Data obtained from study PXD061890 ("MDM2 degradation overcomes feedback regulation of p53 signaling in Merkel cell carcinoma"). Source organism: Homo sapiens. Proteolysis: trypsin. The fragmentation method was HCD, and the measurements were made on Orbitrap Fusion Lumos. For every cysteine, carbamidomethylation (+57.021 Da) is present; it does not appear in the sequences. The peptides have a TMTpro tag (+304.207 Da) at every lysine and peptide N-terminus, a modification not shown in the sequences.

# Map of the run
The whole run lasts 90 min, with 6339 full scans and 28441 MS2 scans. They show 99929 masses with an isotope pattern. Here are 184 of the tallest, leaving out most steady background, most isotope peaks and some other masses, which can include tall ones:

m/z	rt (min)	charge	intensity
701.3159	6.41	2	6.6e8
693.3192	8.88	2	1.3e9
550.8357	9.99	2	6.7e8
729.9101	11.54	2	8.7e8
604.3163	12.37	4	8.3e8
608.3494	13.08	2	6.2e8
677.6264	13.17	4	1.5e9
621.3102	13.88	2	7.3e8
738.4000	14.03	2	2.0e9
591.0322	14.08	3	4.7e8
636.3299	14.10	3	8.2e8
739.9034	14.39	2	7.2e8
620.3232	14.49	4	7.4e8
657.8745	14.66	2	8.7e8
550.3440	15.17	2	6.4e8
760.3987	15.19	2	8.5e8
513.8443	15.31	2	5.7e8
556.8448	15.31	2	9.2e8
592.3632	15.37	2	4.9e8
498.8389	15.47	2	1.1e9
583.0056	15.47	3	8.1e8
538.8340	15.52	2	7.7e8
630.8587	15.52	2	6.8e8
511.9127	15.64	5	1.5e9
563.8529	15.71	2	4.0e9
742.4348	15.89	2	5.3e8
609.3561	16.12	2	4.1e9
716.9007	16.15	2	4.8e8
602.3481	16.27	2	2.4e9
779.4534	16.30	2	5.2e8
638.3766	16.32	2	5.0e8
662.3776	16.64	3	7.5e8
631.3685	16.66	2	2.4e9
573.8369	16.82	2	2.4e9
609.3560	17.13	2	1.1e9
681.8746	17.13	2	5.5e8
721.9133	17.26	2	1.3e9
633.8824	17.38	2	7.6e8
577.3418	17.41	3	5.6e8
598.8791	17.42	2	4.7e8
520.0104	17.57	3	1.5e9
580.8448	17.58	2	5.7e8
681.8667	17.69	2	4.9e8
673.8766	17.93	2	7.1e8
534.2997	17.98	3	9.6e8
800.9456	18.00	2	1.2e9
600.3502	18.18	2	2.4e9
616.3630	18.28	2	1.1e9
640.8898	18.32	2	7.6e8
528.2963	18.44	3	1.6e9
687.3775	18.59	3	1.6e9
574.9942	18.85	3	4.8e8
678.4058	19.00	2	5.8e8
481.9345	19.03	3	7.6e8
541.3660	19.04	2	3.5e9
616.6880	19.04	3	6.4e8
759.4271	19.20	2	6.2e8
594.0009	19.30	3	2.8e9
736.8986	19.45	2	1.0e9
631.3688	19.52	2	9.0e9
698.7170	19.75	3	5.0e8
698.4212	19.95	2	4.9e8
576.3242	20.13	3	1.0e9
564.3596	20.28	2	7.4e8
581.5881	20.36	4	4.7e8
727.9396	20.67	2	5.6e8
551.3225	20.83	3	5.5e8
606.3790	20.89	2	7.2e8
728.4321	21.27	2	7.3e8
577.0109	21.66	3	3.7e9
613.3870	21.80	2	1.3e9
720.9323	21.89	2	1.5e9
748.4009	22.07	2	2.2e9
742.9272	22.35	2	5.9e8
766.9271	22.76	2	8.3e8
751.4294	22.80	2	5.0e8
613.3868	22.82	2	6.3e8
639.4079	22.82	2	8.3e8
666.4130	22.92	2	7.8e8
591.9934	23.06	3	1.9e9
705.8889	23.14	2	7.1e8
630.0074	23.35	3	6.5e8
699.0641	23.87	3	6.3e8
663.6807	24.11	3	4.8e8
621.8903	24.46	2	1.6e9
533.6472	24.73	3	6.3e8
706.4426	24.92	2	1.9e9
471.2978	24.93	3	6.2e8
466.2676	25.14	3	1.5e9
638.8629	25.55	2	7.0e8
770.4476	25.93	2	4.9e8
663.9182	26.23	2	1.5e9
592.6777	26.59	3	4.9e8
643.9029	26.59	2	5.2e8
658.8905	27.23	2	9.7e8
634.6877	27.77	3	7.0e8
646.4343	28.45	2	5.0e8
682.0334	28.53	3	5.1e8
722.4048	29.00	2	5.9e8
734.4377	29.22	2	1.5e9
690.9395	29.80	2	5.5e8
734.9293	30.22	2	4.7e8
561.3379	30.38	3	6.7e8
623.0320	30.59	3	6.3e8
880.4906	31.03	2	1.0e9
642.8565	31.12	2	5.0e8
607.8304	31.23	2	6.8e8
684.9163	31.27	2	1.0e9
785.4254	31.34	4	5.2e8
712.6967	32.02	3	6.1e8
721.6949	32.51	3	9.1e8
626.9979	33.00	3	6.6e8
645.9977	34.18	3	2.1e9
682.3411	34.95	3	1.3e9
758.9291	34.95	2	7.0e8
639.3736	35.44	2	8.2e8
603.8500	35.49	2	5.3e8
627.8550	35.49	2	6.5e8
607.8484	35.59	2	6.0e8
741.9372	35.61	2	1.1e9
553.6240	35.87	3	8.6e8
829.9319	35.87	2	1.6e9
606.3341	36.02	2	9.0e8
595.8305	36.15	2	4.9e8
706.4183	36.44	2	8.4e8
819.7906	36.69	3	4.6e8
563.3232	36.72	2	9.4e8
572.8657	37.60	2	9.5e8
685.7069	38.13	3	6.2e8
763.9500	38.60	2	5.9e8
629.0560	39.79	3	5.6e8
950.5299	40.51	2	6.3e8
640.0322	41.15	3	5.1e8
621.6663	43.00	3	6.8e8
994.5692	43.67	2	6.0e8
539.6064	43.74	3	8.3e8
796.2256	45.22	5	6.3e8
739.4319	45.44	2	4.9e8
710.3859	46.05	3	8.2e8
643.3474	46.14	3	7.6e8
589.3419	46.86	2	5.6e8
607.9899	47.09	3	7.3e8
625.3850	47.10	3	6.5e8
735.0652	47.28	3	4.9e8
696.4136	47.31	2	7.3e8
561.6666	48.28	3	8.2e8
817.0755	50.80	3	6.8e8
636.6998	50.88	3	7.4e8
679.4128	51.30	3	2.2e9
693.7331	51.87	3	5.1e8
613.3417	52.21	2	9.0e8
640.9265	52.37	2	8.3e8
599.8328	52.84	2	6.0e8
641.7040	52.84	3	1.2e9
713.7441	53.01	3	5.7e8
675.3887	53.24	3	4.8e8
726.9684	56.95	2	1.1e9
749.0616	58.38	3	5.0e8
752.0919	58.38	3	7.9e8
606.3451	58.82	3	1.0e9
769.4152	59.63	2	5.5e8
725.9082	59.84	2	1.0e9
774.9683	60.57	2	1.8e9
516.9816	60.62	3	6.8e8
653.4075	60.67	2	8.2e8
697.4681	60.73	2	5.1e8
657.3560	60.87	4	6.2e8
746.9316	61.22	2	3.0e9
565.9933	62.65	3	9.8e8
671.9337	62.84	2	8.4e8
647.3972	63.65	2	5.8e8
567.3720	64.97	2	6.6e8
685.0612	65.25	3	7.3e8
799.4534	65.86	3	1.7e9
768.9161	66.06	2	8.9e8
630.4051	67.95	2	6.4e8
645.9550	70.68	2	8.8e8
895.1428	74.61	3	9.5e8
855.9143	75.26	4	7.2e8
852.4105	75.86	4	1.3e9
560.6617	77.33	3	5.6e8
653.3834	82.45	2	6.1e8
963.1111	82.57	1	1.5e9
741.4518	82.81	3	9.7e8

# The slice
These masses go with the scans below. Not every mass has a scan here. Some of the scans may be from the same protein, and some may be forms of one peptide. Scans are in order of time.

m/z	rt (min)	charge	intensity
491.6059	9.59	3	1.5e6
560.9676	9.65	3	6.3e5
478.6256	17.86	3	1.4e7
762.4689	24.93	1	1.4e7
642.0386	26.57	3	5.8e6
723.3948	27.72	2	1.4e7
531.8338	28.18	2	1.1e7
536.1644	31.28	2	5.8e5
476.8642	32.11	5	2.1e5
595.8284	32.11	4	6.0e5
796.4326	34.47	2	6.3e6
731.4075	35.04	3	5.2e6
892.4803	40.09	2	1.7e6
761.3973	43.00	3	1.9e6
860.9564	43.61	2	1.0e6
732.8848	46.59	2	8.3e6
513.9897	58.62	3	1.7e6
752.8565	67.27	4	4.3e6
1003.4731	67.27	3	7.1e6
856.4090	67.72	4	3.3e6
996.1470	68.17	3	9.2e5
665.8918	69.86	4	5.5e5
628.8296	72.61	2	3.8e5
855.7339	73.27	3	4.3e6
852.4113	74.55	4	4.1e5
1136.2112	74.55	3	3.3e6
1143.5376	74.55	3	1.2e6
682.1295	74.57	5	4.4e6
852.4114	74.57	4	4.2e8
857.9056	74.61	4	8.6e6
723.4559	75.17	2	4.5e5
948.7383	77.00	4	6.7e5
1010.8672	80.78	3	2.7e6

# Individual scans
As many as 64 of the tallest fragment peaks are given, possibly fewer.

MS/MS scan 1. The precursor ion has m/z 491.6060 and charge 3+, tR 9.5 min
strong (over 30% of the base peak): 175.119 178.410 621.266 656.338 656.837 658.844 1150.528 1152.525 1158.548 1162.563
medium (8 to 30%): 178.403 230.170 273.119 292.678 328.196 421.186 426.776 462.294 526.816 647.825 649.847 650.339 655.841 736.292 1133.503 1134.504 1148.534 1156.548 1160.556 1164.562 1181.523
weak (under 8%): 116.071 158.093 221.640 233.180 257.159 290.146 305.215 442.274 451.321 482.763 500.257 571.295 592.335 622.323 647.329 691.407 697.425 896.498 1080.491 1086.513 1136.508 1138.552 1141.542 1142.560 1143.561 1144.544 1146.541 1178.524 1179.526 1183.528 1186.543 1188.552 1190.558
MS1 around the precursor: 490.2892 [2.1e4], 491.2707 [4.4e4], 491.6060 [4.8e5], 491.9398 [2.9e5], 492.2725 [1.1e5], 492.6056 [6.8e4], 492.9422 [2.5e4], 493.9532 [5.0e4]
Fragment matches:
158.09,y1-NH3
175.12,y1
273.12,y2-NH3
290.15,y2
305.22,whole tag
421.19,y3
426.78,b2^2+
462.29,b3^2+
526.82,b4^2+
592.34,b5^2+
621.27,y5
649.85,b6^2+
736.29,y6
What it could be:
#1 KDAEMDR (99%)
Protein: Nuclear cap-binding protein subunit 1 (NCBP1, Q09161)

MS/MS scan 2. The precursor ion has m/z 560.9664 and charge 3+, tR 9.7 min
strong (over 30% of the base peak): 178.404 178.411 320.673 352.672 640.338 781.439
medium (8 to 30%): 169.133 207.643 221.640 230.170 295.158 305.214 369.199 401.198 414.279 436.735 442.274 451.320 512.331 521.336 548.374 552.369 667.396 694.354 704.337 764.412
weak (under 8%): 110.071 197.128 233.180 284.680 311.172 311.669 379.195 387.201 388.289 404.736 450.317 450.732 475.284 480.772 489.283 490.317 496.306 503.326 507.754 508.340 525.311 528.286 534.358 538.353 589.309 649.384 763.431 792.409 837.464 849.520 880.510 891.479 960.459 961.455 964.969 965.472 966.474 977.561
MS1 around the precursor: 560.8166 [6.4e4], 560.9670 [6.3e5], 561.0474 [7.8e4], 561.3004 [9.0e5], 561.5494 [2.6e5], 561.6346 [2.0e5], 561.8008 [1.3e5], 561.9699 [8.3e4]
Fragment matches:
110.07,immonium H
169.13,int PV-CO
197.13,int PV
221.64,b1^2+
295.16,b2^2+
305.21,whole tag
311.17,int PVN
352.67,b3^2+
401.20,b4^2+
414.28,a1
442.27,b1
450.73,b5^2+
451.32,y1
480.77,y6-NH3^2+
489.28,y6^2+
507.75,b6^2+
525.31,b2-CH4SO
534.36,y2-H2O
552.37,y2
589.31,b2
640.34,b3-CH4SO
649.38,y3-H2O
667.40,y3
704.34,b3
763.43,y4-H2O
764.41,y4-NH3
781.44,y4
880.51,y5
977.56,y6
What it could be:
#1 HM[+15.9949]DPVNDTK (99%)
Protein: Rho GTPase-activating protein 39 (ARHGAP39, Q9C0H5)

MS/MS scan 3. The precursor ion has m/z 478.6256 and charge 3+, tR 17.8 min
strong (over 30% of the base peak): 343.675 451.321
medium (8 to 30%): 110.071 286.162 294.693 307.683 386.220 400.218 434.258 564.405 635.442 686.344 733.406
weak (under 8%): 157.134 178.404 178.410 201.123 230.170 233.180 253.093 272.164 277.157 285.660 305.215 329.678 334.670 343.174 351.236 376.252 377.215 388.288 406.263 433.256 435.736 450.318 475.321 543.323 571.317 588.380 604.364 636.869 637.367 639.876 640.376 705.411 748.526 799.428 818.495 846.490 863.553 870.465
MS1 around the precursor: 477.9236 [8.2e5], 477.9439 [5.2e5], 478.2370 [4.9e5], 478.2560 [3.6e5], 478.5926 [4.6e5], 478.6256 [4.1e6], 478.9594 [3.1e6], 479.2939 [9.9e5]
Fragment matches:
110.07,immonium H
253.09,int HD
277.16,b2-H2O^2+
286.16,b2^2+
305.22,whole tag
334.67,b3-H2O^2+
343.68,b3^2+
400.22,b4^2+
406.26,a1
434.26,b1
435.74,b5^2+
451.32,y1
543.32,a2
564.41,y2
571.32,b2
635.44,y3
686.34,b3
748.53,y4
799.43,b4
863.55,y5
870.47,b5
What it could be:
#1 EHDIAIK (99%)
Protein: Cell division cycle protein 27 homolog (CDC27, P30260)

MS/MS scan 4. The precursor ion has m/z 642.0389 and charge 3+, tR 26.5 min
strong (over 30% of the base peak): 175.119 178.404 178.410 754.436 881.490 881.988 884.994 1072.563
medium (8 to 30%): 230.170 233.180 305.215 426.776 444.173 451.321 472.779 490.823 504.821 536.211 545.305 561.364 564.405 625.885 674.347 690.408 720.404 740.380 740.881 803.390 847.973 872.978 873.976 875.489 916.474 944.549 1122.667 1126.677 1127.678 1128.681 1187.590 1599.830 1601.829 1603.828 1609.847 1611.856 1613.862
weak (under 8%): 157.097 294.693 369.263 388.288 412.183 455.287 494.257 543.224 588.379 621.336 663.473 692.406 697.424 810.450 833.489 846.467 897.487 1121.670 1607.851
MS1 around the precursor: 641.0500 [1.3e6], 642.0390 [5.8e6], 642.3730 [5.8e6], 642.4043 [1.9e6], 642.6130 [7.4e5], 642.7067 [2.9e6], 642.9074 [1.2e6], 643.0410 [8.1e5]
Fragment matches:
175.12,y1
305.22,whole tag
369.26,b1^2+
426.78,b2^2+
455.29,b3^2+
504.82,b4^2+
545.31,y4
561.36,b5^2+
625.89,b6^2+
674.35,y5
690.41,b7^2+
754.44,b8^2+
803.39,y6
916.47,y7
1072.56,y9
1187.59,y10
What it could be:
#1 KDGVLEEQIER (99%)
Protein: Nuclear cap-binding protein subunit 1 (NCBP1, Q09161)

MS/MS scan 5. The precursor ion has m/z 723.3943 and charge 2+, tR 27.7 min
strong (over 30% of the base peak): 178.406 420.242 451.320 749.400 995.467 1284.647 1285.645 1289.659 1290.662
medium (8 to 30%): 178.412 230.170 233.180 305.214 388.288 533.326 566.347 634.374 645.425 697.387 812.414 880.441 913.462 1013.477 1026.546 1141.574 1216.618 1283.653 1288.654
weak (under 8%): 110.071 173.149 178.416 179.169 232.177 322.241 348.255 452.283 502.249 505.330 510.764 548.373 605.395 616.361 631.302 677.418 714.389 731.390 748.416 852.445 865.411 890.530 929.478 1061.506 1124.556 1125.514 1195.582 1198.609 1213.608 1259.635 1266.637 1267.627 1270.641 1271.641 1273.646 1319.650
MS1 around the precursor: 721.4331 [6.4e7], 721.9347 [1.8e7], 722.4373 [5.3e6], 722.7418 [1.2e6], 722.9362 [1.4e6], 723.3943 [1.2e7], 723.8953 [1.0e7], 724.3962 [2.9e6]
Fragment matches:
305.21,whole tag
420.24,b1
451.32,y1
505.33,a2
533.33,b2
566.35,y2
616.36,b3-H2O
634.37,b3
697.39,y3
714.39,precursor-H2O^2+
731.39,b4-H2O
749.40,b4
812.41,y4
852.45,a5
880.44,b5
913.46,y5
995.47,b6
1026.55,y6
What it could be:
#1 DLTDMDK (99%)
Protein: Cell division cycle protein 27 homolog (CDC27, P30260)

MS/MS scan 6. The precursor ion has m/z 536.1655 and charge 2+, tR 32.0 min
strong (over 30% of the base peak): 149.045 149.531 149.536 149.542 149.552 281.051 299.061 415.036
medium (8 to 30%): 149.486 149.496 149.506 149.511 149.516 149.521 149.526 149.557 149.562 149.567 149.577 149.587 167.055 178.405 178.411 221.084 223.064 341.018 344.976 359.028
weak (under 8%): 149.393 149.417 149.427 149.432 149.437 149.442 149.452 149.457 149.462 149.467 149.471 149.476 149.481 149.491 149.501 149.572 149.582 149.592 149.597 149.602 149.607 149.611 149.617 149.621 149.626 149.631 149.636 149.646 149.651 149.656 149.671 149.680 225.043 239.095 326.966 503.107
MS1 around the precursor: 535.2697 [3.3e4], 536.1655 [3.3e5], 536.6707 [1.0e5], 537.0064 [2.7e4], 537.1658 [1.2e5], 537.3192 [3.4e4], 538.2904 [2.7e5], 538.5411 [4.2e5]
Fragment matches: none
What it could be: no peptide assigned

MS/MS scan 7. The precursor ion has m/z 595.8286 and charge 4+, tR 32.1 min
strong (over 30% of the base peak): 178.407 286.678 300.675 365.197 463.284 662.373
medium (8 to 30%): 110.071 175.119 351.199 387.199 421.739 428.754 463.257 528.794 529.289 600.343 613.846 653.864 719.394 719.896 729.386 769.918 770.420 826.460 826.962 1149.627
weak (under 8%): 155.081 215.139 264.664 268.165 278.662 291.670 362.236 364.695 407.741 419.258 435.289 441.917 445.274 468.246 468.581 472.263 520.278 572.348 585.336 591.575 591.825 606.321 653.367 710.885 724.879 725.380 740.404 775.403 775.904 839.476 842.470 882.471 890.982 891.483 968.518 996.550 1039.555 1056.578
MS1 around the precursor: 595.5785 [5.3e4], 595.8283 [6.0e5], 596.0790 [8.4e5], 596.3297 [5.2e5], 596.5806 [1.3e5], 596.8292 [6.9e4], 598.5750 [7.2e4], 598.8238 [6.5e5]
Fragment matches:
110.07,immonium H
155.08,int PG
175.12,y1
215.14,int LT
268.17,int PGI
291.67,b3-H2O^2+
300.68,b3^2+
362.24,b1
365.20,b4^2+
387.20,y3
421.74,b5^2+
428.75,y7^2+
435.29,a2
441.92,y12^3+
445.27,b2-H2O
463.26,b6-H2O^2+
463.28,b2
468.25,int PGIAE
472.26,b6^2+
520.28,b7-H2O^2+
528.79,y9^2+
529.29,b7^2+
572.35,a3
585.34,y10^2+
591.58,precursor-NH3^4+
591.83,precursor-NH3^4+ iso1
600.34,b3
606.32,b9^2+
613.85,y11^2+
653.37,y12-H2O^2+
653.86,b10-H2O^2+
662.37,y12^2+
710.89,y13-NH3^2+
719.39,y13^2+
719.90,y13^2+ iso1
729.39,b4
740.40,y6-NH3
769.92,y14^2+
770.42,y14^2+ iso1
826.46,y15^2+
826.96,y15^2+ iso1
839.48,y7-NH3
842.47,b5
882.47,y16-NH3^2+
890.98,y16^2+
891.48,y16^2+ iso1
968.52,y8-NH3
1039.56,b7-H2O
1056.58,y9
What it could be:
#1 GTHELTNPGIAEVTIRPDR (99%)
Protein: Guanine nucleotide-binding protein subunit beta-like protein 1 (GNB1L, Q9BYB4)

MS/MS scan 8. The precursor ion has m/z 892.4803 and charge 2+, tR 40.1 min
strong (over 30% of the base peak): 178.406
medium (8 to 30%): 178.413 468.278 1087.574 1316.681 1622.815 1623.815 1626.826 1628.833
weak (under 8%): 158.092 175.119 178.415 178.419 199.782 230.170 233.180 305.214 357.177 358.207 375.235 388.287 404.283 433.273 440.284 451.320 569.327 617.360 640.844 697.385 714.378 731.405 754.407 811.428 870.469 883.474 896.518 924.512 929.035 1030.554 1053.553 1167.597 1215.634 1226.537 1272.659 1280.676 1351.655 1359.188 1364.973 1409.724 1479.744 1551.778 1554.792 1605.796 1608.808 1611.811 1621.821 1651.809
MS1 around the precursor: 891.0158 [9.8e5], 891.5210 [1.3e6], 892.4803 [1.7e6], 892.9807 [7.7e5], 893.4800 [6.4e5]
Fragment matches:
158.09,y1-NH3
175.12,y1
305.21,whole tag
357.18,int LEN
358.21,y3-NH3
375.24,y3
440.28,a1
468.28,b1
569.33,b2
617.36,y5
697.39,b3
714.38,y6-NH3
731.41,y6
754.41,b4
811.43,b5
883.47,precursor-H2O^2+
896.52,a6
924.51,b6
1030.55,y9
1053.55,b7
1087.57,y10
1167.60,b8
1215.63,y11
1280.68,b9
1316.68,y12
1409.72,b10
What it could be:
#1 YTQGGLENLELSR (99%)
Protein: ER membrane protein complex subunit 2 (EMC2, Q15006)

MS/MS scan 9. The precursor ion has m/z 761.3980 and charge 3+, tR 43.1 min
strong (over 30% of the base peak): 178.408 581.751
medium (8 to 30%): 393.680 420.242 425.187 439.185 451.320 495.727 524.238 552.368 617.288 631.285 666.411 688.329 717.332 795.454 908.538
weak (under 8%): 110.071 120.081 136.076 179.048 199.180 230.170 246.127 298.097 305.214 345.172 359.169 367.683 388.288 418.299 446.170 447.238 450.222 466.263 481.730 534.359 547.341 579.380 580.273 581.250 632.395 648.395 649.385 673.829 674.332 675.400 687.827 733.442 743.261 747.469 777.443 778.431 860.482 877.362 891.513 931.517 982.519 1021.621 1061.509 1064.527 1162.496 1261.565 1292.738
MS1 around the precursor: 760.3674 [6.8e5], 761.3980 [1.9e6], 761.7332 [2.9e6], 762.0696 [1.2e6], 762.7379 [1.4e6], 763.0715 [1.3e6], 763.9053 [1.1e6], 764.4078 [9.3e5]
Fragment matches:
110.07,immonium H
298.10,int CH
305.21,whole tag
359.17,b3^2+
420.24,b1
439.19,b4^2+
446.17,int CLGD
451.32,y1
495.73,b5^2+
524.24,b6^2+
534.36,y2-H2O
552.37,y2
580.27,b2
581.75,b7^2+
631.29,b8^2+
648.40,y3-H2O
649.39,y3-NH3
666.41,y3
687.83,b9^2+
688.33,b9^2+ iso1
717.33,b3
777.44,y4-H2O
778.43,y4-NH3
795.45,y4
877.36,b4
891.51,y5-NH3
908.54,y5
1021.62,y6
1162.50,b7
1261.57,b8
1292.74,y9
What it could be:
#1 DCHCLGDVLIENTK (99%)
Protein: Cell division cycle-associated protein 2 (CDCA2, Q69YH5)

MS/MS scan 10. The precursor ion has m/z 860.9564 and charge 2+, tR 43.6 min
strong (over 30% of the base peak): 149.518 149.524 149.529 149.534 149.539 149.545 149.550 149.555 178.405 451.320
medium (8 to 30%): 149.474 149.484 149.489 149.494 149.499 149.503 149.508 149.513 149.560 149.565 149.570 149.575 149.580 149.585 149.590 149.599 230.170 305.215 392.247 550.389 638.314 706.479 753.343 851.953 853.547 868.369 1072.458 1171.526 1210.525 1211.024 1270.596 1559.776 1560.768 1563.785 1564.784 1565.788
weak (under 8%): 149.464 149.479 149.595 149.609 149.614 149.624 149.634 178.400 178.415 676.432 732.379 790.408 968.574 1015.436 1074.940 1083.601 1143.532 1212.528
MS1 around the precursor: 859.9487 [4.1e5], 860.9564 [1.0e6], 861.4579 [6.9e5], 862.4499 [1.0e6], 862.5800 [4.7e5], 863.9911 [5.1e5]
Fragment matches:
305.22,whole tag
392.25,b1
451.32,y1
550.39,y2
638.31,b3
706.48,y4
753.34,b4
851.95,precursor-H2O^2+
853.55,y5
868.37,b5
968.57,y6
1015.44,b6
1072.46,b7
1083.60,y7
1143.53,a8
1171.53,b8
1270.60,b9
What it could be:
#1 SMDDDFGVVK (99%)
Protein: Segment polarity protein dishevelled homolog DVL-3 (DVL3, Q92997)

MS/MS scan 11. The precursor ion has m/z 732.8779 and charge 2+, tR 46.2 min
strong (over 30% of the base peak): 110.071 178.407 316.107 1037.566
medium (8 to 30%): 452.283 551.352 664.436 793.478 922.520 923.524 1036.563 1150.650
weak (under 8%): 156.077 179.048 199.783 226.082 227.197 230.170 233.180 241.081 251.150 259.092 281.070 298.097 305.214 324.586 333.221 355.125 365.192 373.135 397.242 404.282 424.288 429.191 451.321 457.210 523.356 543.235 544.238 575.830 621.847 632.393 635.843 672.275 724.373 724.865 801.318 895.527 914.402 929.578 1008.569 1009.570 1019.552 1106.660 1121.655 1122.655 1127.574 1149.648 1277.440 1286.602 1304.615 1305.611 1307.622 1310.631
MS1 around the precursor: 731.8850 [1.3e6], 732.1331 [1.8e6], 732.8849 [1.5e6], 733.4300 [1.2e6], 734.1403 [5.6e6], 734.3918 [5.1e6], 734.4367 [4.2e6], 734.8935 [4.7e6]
Fragment matches:
110.07,immonium H
179.05,y1
241.08,int EE-H2O
251.15,int LH
259.09,int EE
298.10,y2-H2O
305.21,whole tag
316.11,y2
355.13,int EEN-H2O
365.19,int NLH
373.14,int EEN
424.29,a1
429.19,y3
452.28,b1
523.36,a2
543.24,y4
551.35,b2
664.44,b3
672.28,y5
793.48,b4
801.32,y6
914.40,y7
922.52,b5
1008.57,a6
1036.56,b6
1121.66,a7
1149.65,b7
What it could be:
#1 FVIEENLHC (99%)
Protein: Nuclear cap-binding protein subunit 1 (NCBP1, Q09161)

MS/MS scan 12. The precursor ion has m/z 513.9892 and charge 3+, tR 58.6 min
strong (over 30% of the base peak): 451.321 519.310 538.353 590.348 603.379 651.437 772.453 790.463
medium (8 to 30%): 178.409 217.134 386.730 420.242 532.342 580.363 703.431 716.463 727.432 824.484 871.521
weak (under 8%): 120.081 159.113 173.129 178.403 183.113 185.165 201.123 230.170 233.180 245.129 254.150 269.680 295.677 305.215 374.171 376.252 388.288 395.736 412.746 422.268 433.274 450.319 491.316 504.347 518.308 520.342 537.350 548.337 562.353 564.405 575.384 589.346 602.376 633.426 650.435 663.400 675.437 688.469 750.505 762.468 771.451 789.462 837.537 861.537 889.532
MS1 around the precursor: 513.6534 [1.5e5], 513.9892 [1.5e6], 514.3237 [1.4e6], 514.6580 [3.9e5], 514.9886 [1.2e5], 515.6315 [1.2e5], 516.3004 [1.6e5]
Fragment matches:
173.13,int LS-CO
183.11,int LS-H2O
201.12,int LS
269.68,y2^2+
305.22,whole tag
420.24,b1
451.32,y1
491.32,a2
519.31,b2
520.34,y2-H2O
538.35,y2
562.35,a3
590.35,b3
633.43,y3-H2O
651.44,y3
675.44,a4
703.43,b4
750.51,y4
762.47,a5
772.45,b5-H2O
790.46,b5
837.54,y5
861.54,a6
871.52,b6-H2O
889.53,b6
What it could be:
#1 DVALSVLSK (90%)
Protein: Cell division cycle protein 27 homolog (CDC27, P30260)

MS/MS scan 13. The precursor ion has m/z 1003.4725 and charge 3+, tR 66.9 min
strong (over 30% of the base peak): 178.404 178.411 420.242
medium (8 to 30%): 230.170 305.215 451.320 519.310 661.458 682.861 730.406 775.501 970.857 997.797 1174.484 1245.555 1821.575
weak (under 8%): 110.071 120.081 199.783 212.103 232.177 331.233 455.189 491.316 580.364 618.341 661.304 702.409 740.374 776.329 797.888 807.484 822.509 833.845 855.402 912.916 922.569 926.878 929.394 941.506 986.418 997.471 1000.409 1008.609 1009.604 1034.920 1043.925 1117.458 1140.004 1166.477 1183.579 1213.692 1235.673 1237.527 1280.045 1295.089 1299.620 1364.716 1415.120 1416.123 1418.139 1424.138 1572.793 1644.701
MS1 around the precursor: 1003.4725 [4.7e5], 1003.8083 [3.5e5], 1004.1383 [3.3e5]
Fragment matches:
120.08,immonium F
212.10,int PN
305.22,whole tag
331.23,y3^2+
420.24,b1
451.32,y1
455.19,int PNQD
491.32,a2
519.31,b2
661.46,y3
682.86,y9^2+
702.41,a4
730.41,b4
740.37,y10^2+
775.50,y4
797.89,y11^2+
855.40,y12^2+
912.92,y13^2+
922.57,y5
941.51,b6
997.47,precursor-H2O^3+
997.80,precursor-NH3^3+
1009.60,y6
1140.00,y17^2+
1213.69,y8
1245.56,y19^2+
1295.09,y20^2+
1299.62,b9
1364.72,y9
1644.70,b12
What it could be:
#1 DVPNPNQDDDDDEGFSFNPLK and a sodium ion in place of a proton (+21.982 Da), position not fixed by the fragments (90%)
Protein: Nuclear cap-binding protein subunit 1 (NCBP1, Q09161)

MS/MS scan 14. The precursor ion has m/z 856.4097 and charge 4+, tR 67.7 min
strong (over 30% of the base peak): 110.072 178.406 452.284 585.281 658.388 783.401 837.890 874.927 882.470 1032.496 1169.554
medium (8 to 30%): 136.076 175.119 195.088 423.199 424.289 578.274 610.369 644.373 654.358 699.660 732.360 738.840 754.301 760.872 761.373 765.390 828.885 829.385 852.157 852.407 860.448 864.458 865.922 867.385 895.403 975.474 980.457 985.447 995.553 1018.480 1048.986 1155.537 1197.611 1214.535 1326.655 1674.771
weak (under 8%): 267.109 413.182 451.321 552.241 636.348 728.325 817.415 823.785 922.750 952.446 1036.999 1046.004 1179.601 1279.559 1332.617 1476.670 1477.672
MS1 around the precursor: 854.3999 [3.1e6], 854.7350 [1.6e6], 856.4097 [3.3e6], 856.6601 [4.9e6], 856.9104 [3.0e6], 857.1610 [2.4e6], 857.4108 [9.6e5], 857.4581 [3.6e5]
Fragment matches:
110.07,immonium H
136.08,immonium Y
175.12,y1
195.09,int HG
267.11,int EH
423.20,int HGID
424.29,a1
452.28,b1
585.28,y10^2+
636.35,b2-H2O
654.36,b2
658.39,y5
699.66,y19^3+
732.36,b9^2+
738.84,y13^2+
760.87,b10^2+
761.37,b10^2+ iso1
765.39,b3-H2O
783.40,b3
817.42,b11^2+
828.89,y15-H2O^2+
829.39,y15-NH3^2+
837.89,y15^2+
852.16,precursor-NH3^4+
852.41,precursor-NH3^4+ iso1
860.45,y7
864.46,b4-H2O
865.92,b12-H2O^2+
874.93,b12^2+
882.47,b4
895.40,y16^2+
975.47,y8
980.46,y18^2+
995.55,b5
1032.50,y9
1037.00,b16-H2O^2+
1046.00,b16^2+
1048.99,y19^2+
1169.55,y10
1179.60,b7-H2O
1197.61,b7
1214.54,y22^2+
1326.66,b8
1332.62,y11
1476.67,y13
1477.67,y13 iso1
1674.77,y15
What it could be:
#1 FW[+15.9949]EVISDEHGIDPTGSYHGDSDLQLER (90%)
Protein: Tubulin beta-2B chain (TUBB2B, Q9BVA1) (or a close relative)

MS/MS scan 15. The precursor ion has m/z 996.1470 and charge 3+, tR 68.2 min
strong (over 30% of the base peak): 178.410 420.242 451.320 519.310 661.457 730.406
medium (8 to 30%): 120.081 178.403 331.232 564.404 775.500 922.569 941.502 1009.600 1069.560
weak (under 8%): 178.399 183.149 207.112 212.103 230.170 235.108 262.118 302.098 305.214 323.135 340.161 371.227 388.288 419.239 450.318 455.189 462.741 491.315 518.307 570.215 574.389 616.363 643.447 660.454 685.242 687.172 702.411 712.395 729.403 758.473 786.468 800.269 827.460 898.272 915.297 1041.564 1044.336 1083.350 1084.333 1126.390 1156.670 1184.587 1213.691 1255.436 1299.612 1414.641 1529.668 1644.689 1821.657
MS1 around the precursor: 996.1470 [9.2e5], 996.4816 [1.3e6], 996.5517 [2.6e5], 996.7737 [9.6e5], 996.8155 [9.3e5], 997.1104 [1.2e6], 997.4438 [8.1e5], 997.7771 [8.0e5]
Against scan 13, this peptide measures about 21.98 Da lighter. The peaks in common include that scan's b12, y1, y3, y3^2+, y4, y5, y6 and y8.
Fragment matches:
120.08,immonium F
207.11,int FS-CO
212.10,int PN
235.11,int FS
262.12,int FN
302.10,int DEG
305.21,whole tag
331.23,y3^2+
340.16,int PNQ
420.24,b1
451.32,y1
455.19,int PNQD
491.32,a2
519.31,b2
564.40,y2
570.22,int PNQDD
616.36,b3
643.45,y3-H2O
661.46,y3
685.24,int PNQDDD
702.41,a4
712.40,b4-H2O
730.41,b4
758.47,y4-NH3
775.50,y4
827.46,b5
922.57,y5
941.50,b6
1009.60,y6
1041.56,a7
1069.56,b7
1156.67,y7
1184.59,b8
1213.69,y8
1299.61,b9
1414.64,b10
1529.67,b11
1644.69,b12
What it could be:
#1 DVPNPNQDDDDDEGFSFNPLK (99%)
Protein: Nuclear cap-binding protein subunit 1 (NCBP1, Q09161)

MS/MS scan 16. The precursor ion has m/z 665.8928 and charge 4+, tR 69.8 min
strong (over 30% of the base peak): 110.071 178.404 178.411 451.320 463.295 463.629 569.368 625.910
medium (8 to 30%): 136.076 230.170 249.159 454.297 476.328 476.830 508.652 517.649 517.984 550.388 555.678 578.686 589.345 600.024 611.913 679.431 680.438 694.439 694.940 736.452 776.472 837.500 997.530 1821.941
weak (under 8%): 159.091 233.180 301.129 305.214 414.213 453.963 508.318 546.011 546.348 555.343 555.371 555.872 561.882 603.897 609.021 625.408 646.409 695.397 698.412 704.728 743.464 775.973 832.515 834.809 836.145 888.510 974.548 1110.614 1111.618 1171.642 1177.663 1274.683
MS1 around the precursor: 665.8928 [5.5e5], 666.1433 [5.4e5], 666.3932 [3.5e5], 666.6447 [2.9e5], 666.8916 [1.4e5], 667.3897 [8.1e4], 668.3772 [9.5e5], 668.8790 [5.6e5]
Fragment matches:
110.07,immonium H
136.08,immonium Y
159.09,immonium W
301.13,int HY
305.21,whole tag
414.21,int LHY
451.32,y1
463.30,b6^3+
463.63,b6^3+ iso1
476.33,b3^2+
476.83,b3^2+ iso1
517.65,b7^3+
550.39,y2
555.34,b8^3+
569.37,b4^2+
625.91,b5^2+
679.43,y3
694.44,b6^2+
694.94,b6^2+ iso1
736.45,y4
775.97,b7^2+
776.47,b7^2+ iso1
832.52,b8^2+
837.50,y5
997.53,y6
1110.61,y7
1111.62,y7 iso1
What it could be:
#1 KLTWLHYLCTGEVK (99%)
Protein: Cullin-2 (CUL2, Q13617)

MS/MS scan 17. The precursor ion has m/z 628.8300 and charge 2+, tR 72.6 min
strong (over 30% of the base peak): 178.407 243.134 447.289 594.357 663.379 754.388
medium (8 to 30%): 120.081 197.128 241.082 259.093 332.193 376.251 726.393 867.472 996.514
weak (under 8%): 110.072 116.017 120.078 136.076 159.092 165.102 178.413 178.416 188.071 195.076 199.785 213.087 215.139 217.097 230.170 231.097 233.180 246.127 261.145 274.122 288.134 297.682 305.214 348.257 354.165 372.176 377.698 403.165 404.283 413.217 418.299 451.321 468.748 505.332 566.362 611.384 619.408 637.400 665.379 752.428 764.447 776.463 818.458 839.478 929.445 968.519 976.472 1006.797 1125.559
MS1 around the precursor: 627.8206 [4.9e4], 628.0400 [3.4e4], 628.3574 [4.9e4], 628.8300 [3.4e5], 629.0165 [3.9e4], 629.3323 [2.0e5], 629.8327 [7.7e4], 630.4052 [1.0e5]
Fragment matches:
120.08,immonium F
231.10,int EE-CO
241.08,int EE-H2O
243.13,y2-H2O
246.13,int CL-CO
259.09,int EE
261.15,y2
274.12,int CL
305.21,whole tag
348.26,a1
372.18,y3-H2O
376.25,b1
403.17,int CLE
447.29,b2
566.36,a3
594.36,b3
726.39,a4
754.39,b4
839.48,a5
867.47,b5
968.52,a6
996.51,b6
1125.56,b7
What it could be:
#1 AAFCLEEL (99%)
Protein: ER membrane protein complex subunit 2 (EMC2, Q15006)

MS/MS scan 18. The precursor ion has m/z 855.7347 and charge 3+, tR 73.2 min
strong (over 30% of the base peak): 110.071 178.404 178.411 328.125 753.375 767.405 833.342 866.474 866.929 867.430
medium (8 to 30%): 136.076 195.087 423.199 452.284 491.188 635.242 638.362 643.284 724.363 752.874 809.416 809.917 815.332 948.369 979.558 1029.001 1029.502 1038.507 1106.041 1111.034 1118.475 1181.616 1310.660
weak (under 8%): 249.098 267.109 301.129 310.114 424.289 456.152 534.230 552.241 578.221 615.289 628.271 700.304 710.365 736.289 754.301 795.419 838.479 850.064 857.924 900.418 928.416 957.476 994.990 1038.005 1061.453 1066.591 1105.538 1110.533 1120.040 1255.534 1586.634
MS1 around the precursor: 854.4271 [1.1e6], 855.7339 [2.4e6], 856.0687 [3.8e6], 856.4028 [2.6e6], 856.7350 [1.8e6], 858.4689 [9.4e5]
Fragment matches:
110.07,immonium H
136.08,immonium Y
195.09,int HG
249.10,int EH-H2O
267.11,int EH
301.13,int YH
310.11,y3-H2O
328.13,y3
423.20,int HGID
424.29,a1
452.28,b1
491.19,y4
578.22,y5
628.27,y12^2+
635.24,y6
638.36,b2
643.28,y18^3+
724.36,b9^2+
736.29,y7
752.87,b10^2+
753.38,b10^2+ iso1
767.41,b3
809.42,b11^2+
809.92,b11^2+ iso1
815.33,y8-H2O
833.34,y8
838.48,a4
850.06,precursor-NH3^3+
857.92,b12-H2O^2+
866.47,b4
866.93,b12^2+
867.43,b12^2+ iso1
948.37,y9
979.56,b5
1029.00,b16-H2O^2+
1029.50,b16-H2O^2+ iso1
1038.01,b16^2+
1038.51,b16^2+ iso1
1061.45,y10
1066.59,b6
1110.53,b17-H2O^2+
1118.48,y11
1181.62,b7
1255.53,y12
1310.66,b8
1586.63,y15
What it could be:
#1 FWEVISDEHGIDPTGSYHGD (99%)
Protein: Tubulin beta-2B chain (TUBB2B, Q9BVA1) (or a close relative)

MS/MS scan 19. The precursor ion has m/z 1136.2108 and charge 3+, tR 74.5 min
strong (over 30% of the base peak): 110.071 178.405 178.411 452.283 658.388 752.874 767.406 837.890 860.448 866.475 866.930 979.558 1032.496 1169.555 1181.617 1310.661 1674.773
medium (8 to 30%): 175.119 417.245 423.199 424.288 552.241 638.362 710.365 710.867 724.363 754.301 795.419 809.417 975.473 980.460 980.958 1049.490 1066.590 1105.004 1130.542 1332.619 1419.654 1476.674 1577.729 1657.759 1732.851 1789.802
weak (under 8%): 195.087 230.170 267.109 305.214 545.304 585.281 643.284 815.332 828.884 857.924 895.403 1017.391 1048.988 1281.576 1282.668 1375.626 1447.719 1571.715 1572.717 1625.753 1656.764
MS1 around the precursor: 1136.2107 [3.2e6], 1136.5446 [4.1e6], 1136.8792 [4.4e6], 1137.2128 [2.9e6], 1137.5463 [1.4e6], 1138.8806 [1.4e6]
Relative to scan 14, this peptide measures about 16.00 Da lighter. The peaks in common include scan 14's y10^2+, y11, y13, y15, y15^2+, y16^2+, y18^2+ and y19^2+. Moved by the same mass: scan 14's b2 to 638.36, b3 to 767.41, b4 to 866.48, b5 to 979.56, b7 to 1181.62.
Fragment matches:
110.07,immonium H
175.12,y1
195.09,int HG
267.11,int EH
305.21,whole tag
417.25,y3
423.20,int HGID
424.29,a1
452.28,b1
545.30,y4
585.28,y10^2+
638.36,b2
643.28,int PTGSYH
658.39,y5
724.36,b9^2+
752.87,b10^2+
767.41,b3
809.42,b11^2+
828.88,y15-H2O^2+
837.89,y15^2+
857.92,b12-H2O^2+
860.45,y7
866.48,b4
866.93,b12^2+
895.40,y16^2+
975.47,y8
979.56,b5
980.46,y18^2+
980.96,y18^2+ iso1
1032.50,y9
1048.99,y19^2+
1049.49,y19^2+ iso1
1066.59,b6
1105.00,y20-NH3^2+
1130.54,precursor-NH3^3+
1169.56,y10
1181.62,b7
1282.67,a8
1310.66,b8
1332.62,y11
1419.65,y12
1447.72,b9
1476.67,y13
1577.73,y14
1656.76,y15-H2O
1657.76,y15-NH3
1674.77,y15
1732.85,b12
1789.80,y16
What it could be:
#1 FWEVISDEHGIDPTGSYHGDSDLQLER (99%)
Protein: Tubulin beta-2B chain (TUBB2B, Q9BVA1) (or a close relative)

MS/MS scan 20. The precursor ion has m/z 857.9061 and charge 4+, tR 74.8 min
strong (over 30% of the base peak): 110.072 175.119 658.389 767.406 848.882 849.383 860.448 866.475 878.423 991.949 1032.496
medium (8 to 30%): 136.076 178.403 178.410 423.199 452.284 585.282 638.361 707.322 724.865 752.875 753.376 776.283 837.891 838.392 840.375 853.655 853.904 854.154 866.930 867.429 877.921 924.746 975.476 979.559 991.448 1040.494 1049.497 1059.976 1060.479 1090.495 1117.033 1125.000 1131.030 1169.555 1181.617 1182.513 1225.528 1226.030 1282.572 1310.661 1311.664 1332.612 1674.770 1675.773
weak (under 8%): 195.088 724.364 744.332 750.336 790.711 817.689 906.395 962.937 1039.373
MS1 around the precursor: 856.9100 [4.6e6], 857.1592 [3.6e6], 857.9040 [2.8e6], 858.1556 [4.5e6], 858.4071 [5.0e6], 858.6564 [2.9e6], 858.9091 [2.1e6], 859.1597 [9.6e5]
Against scan 19, the neutral mass is about 21.98 Da heavier. Shared peaks include that scan's y7, y8, y9, y10, y10^2+, y11, y15 and y15^2+. Shifted by that mass, divided by the ion's charge: scan 19's b12^2+ to 877.92, y16^2+ to 906.40, y18^2+ to 991.45, y19^2+ to 1059.98.
Fragment matches:
110.07,immonium H
136.08,immonium Y
175.12,y1
195.09,int HG
452.28,b1
585.28,y10^2+
638.36,b2
658.39,y5
724.36,b9^2+
724.87,b9^2+ iso1
752.88,b10^2+
753.38,b10^2+ iso1
767.41,b3
837.89,y15^2+
838.39,y15^2+ iso1
853.66,precursor-NH3^4+
853.90,precursor-NH3^4+ iso1
854.15,precursor-NH3^4+ iso2
860.45,y7
866.48,b4
877.92,b12^2+
878.42,b12^2+ iso1
906.40,y16^2+
962.94,y17^2+
975.48,y8
979.56,b5
991.45,y18^2+
991.95,y18^2+ iso1
1032.50,y9
1059.98,y19^2+
1060.48,y19^2+ iso1
1169.56,y10
1181.62,b7
1225.53,y22^2+
1226.03,y22^2+ iso1
1310.66,b8
1311.66,b8 iso1
1332.61,y11
1674.77,y15
1675.77,y15 iso1
What it could be:
#1 FWEVISDEHGIDPTGSYHGDSDLQLER + a sodium ion in place of a proton (+21.982 Da) (site open) (90%)
Protein: Tubulin beta-2B chain (TUBB2B, Q9BVA1) (or a close relative)

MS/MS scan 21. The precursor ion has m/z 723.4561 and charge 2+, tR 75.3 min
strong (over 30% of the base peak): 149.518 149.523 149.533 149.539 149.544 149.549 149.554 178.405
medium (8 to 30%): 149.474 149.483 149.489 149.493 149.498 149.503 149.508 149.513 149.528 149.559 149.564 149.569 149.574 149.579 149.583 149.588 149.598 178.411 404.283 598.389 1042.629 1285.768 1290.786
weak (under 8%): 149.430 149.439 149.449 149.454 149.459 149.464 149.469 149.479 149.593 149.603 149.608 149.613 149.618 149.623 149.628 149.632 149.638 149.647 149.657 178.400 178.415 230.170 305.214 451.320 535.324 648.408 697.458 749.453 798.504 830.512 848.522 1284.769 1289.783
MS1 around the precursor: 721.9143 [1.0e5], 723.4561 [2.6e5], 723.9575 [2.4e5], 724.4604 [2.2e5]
Fragment matches:
305.21,whole tag
404.28,b1
451.32,y1
535.32,b2
598.39,y2
648.41,b3
697.46,y3
749.45,b4
798.50,y4
830.51,b5-H2O
848.52,b5
1042.63,y6
What it could be:
#1 VMLTVFK (90%)
Protein: N-alpha-acetyltransferase 40 (NAA40, Q86UY6)

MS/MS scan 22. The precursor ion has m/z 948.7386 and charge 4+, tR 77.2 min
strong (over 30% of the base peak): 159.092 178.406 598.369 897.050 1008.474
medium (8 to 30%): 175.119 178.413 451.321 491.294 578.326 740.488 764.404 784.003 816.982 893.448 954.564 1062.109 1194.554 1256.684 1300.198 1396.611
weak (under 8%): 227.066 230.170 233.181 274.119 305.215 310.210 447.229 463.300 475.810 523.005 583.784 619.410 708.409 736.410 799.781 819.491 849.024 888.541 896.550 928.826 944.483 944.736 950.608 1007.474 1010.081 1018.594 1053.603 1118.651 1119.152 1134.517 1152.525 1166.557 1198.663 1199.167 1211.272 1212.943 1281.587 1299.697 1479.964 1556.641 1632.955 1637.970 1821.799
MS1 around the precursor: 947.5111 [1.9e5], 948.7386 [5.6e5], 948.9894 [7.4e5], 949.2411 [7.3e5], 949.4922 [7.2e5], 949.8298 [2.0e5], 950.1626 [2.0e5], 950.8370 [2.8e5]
Fragment matches:
159.09,immonium W
175.12,y1
274.12,int SW
305.22,whole tag
463.30,a1
475.81,y5^2+
491.29,b1
523.01,y8^3+
578.33,b2
598.37,y10^3+
708.41,y13^3+
736.41,a3
740.49,y7^2+
764.40,b3
784.00,y8^2+
888.54,y10-NH3^2+
893.45,b4
897.05,y10^2+
928.83,y18^3+
944.48,precursor-NH3^4+
944.74,precursor-NH3^4+ iso1
950.61,y5
954.56,y11^2+
1008.47,b5
1010.08,y12-NH3^2+
1018.59,y12^2+
1053.60,y13-NH3^2+
1062.11,y13^2+
1118.65,y14^2+
1119.15,y14^2+ iso1
1166.56,a6
1194.55,b6
1198.66,y15^2+
1199.17,y15^2+ iso1
1281.59,b7
1299.70,y17^2+
1300.20,y17^2+ iso1
1396.61,b8
1479.96,y7
1556.64,b9
What it could be:
#1 WSWEDWSDCLSQDPESPKPKFVR (99%)
Protein: Nuclear cap-binding protein subunit 1 (NCBP1, Q09161)

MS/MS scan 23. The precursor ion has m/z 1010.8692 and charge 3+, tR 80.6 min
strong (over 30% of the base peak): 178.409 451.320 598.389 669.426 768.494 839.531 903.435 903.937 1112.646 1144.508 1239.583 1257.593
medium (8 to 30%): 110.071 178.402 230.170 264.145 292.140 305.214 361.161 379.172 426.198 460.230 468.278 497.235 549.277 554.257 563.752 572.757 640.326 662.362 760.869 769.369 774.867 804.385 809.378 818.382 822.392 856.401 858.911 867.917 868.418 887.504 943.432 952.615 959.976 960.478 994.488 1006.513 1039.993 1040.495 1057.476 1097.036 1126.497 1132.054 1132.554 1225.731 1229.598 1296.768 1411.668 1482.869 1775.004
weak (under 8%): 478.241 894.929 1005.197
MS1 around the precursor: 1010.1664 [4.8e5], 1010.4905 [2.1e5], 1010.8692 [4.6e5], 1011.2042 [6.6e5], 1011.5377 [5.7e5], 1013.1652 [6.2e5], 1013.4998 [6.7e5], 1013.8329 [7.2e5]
Fragment matches:
110.07,immonium H
292.14,int PGH
305.21,whole tag
379.17,int PGHS
451.32,y1
468.28,b1
478.24,int PGHSV
549.28,int PGHSVA
598.39,y2
640.33,b3
669.43,y3
768.49,y4
769.37,b4
774.87,b12^2+
809.38,b13-H2O^2+
818.38,b13^2+
839.53,y5
856.40,b5
858.91,b14-H2O^2+
867.92,b14^2+
868.42,b14^2+ iso1
887.50,y14^2+
894.93,b15-NH3^2+
903.44,b15^2+
903.94,b15^2+ iso1
943.43,b6
952.62,y6
959.98,b16^2+
960.48,b16^2+ iso1
1005.20,precursor-NH3^3+
1039.99,b17^2+
1040.50,b17^2+ iso1
1057.48,b7
1112.65,y7
1126.50,b8-H2O
1132.05,b19^2+
1132.55,b19^2+ iso1
1144.51,b8
1225.73,y8
1229.60,a9
1239.58,b9-H2O
1257.59,b9
1296.77,y9
1411.67,b11
1482.87,y11
What it could be:
#1 YGDESSNSLPGHSVALCLAVAFK (99%)
Protein: Nuclear cap-binding protein subunit 1 (NCBP1, Q09161)

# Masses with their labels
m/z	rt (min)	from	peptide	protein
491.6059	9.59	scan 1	KDAEMDR	NCBP1
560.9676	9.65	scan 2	HM[+15.9949]DPVNDTK	ARHGAP39
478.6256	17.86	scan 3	EHDIAIK	CDC27
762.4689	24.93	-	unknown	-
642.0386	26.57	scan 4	KDGVLEEQIER	NCBP1
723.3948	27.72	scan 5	DLTDMDK	CDC27
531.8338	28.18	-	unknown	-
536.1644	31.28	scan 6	unknown	-
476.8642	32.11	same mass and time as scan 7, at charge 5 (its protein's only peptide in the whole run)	GTHELTNPGIAEVTIRPDR	GNB1L (rests on one peptide)
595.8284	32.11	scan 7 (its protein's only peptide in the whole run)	GTHELTNPGIAEVTIRPDR	GNB1L (rests on one peptide)
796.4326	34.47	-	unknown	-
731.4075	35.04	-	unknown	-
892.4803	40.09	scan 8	YTQGGLENLELSR	EMC2
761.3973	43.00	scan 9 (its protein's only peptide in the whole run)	DCHCLGDVLIENTK	CDCA2 (rests on one peptide)
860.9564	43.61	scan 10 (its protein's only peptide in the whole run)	SMDDDFGVVK	DVL3 (rests on one peptide)
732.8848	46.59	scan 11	FVIEENLHC	NCBP1
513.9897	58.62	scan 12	DVALSVLSK	CDC27
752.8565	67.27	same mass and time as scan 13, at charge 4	DVPNPNQDDDDDEGFSFNPLK with a sodium ion in place of a proton (+21.982 Da); the site is not settled	NCBP1
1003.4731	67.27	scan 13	DVPNPNQDDDDDEGFSFNPLK, carrying a sodium ion in place of a proton (+21.982 Da) at an undetermined site	NCBP1
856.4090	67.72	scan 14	FW[+15.9949]EVISDEHGIDPTGSYHGDSDLQLER	TUBB2B (or a close relative)
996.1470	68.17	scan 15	DVPNPNQDDDDDEGFSFNPLK	NCBP1
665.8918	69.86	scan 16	KLTWLHYLCTGEVK	CUL2
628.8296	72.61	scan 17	AAFCLEEL	EMC2
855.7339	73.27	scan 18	FWEVISDEHGIDPTGSYHGD	TUBB2B (or a close relative)
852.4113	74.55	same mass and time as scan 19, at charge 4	FWEVISDEHGIDPTGSYHGDSDLQLER	TUBB2B (or a close relative)
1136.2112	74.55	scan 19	FWEVISDEHGIDPTGSYHGDSDLQLER	TUBB2B (or a close relative)
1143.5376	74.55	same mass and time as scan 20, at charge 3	FWEVISDEHGIDPTGSYHGDSDLQLER, carrying a sodium ion in place of a proton (+21.982 Da) at an undetermined site	TUBB2B (or a close relative)
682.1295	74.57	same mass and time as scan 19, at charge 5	FWEVISDEHGIDPTGSYHGDSDLQLER	TUBB2B (or a close relative)
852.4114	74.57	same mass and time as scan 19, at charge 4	FWEVISDEHGIDPTGSYHGDSDLQLER	TUBB2B (or a close relative)
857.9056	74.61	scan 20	FWEVISDEHGIDPTGSYHGDSDLQLER, carrying a sodium ion in place of a proton (+21.982 Da) at an undetermined site	TUBB2B (or a close relative)
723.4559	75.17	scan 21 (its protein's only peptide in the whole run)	VMLTVFK	NAA40 (rests on one peptide)
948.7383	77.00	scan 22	WSWEDWSDCLSQDPESPKPKFVR	NCBP1
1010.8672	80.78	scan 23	YGDESSNSLPGHSVALCLAVAFK	NCBP1

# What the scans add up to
- Scans 1, 4, 11, 13, 15, 22 and 23: 6 peptides of Nuclear cap-binding protein subunit 1 (NCBP1, Q09161). These scans cover residues 188-194, 312-320, 428-450, 487-509, 523-543 and 684-694 of its 790 residues.
- Scans 3, 5 and 12: 3 peptides of Cell division cycle protein 27 homolog (CDC27, P30260). These scans cover residues 549-564 and 582-588 of its 824 residues.
- Scans 8 and 17: 2 peptides of ER membrane protein complex subunit 2 (EMC2, Q15006). These scans cover residues 174-181 and 200-212 of its 297 residues.
- Scans 14, 18, 19 and 20: 2 peptides of Tubulin beta-2B chain (TUBB2B, Q9BVA1). These scans cover residues 20-46 of its 445 residues. Each could also come from a close relative.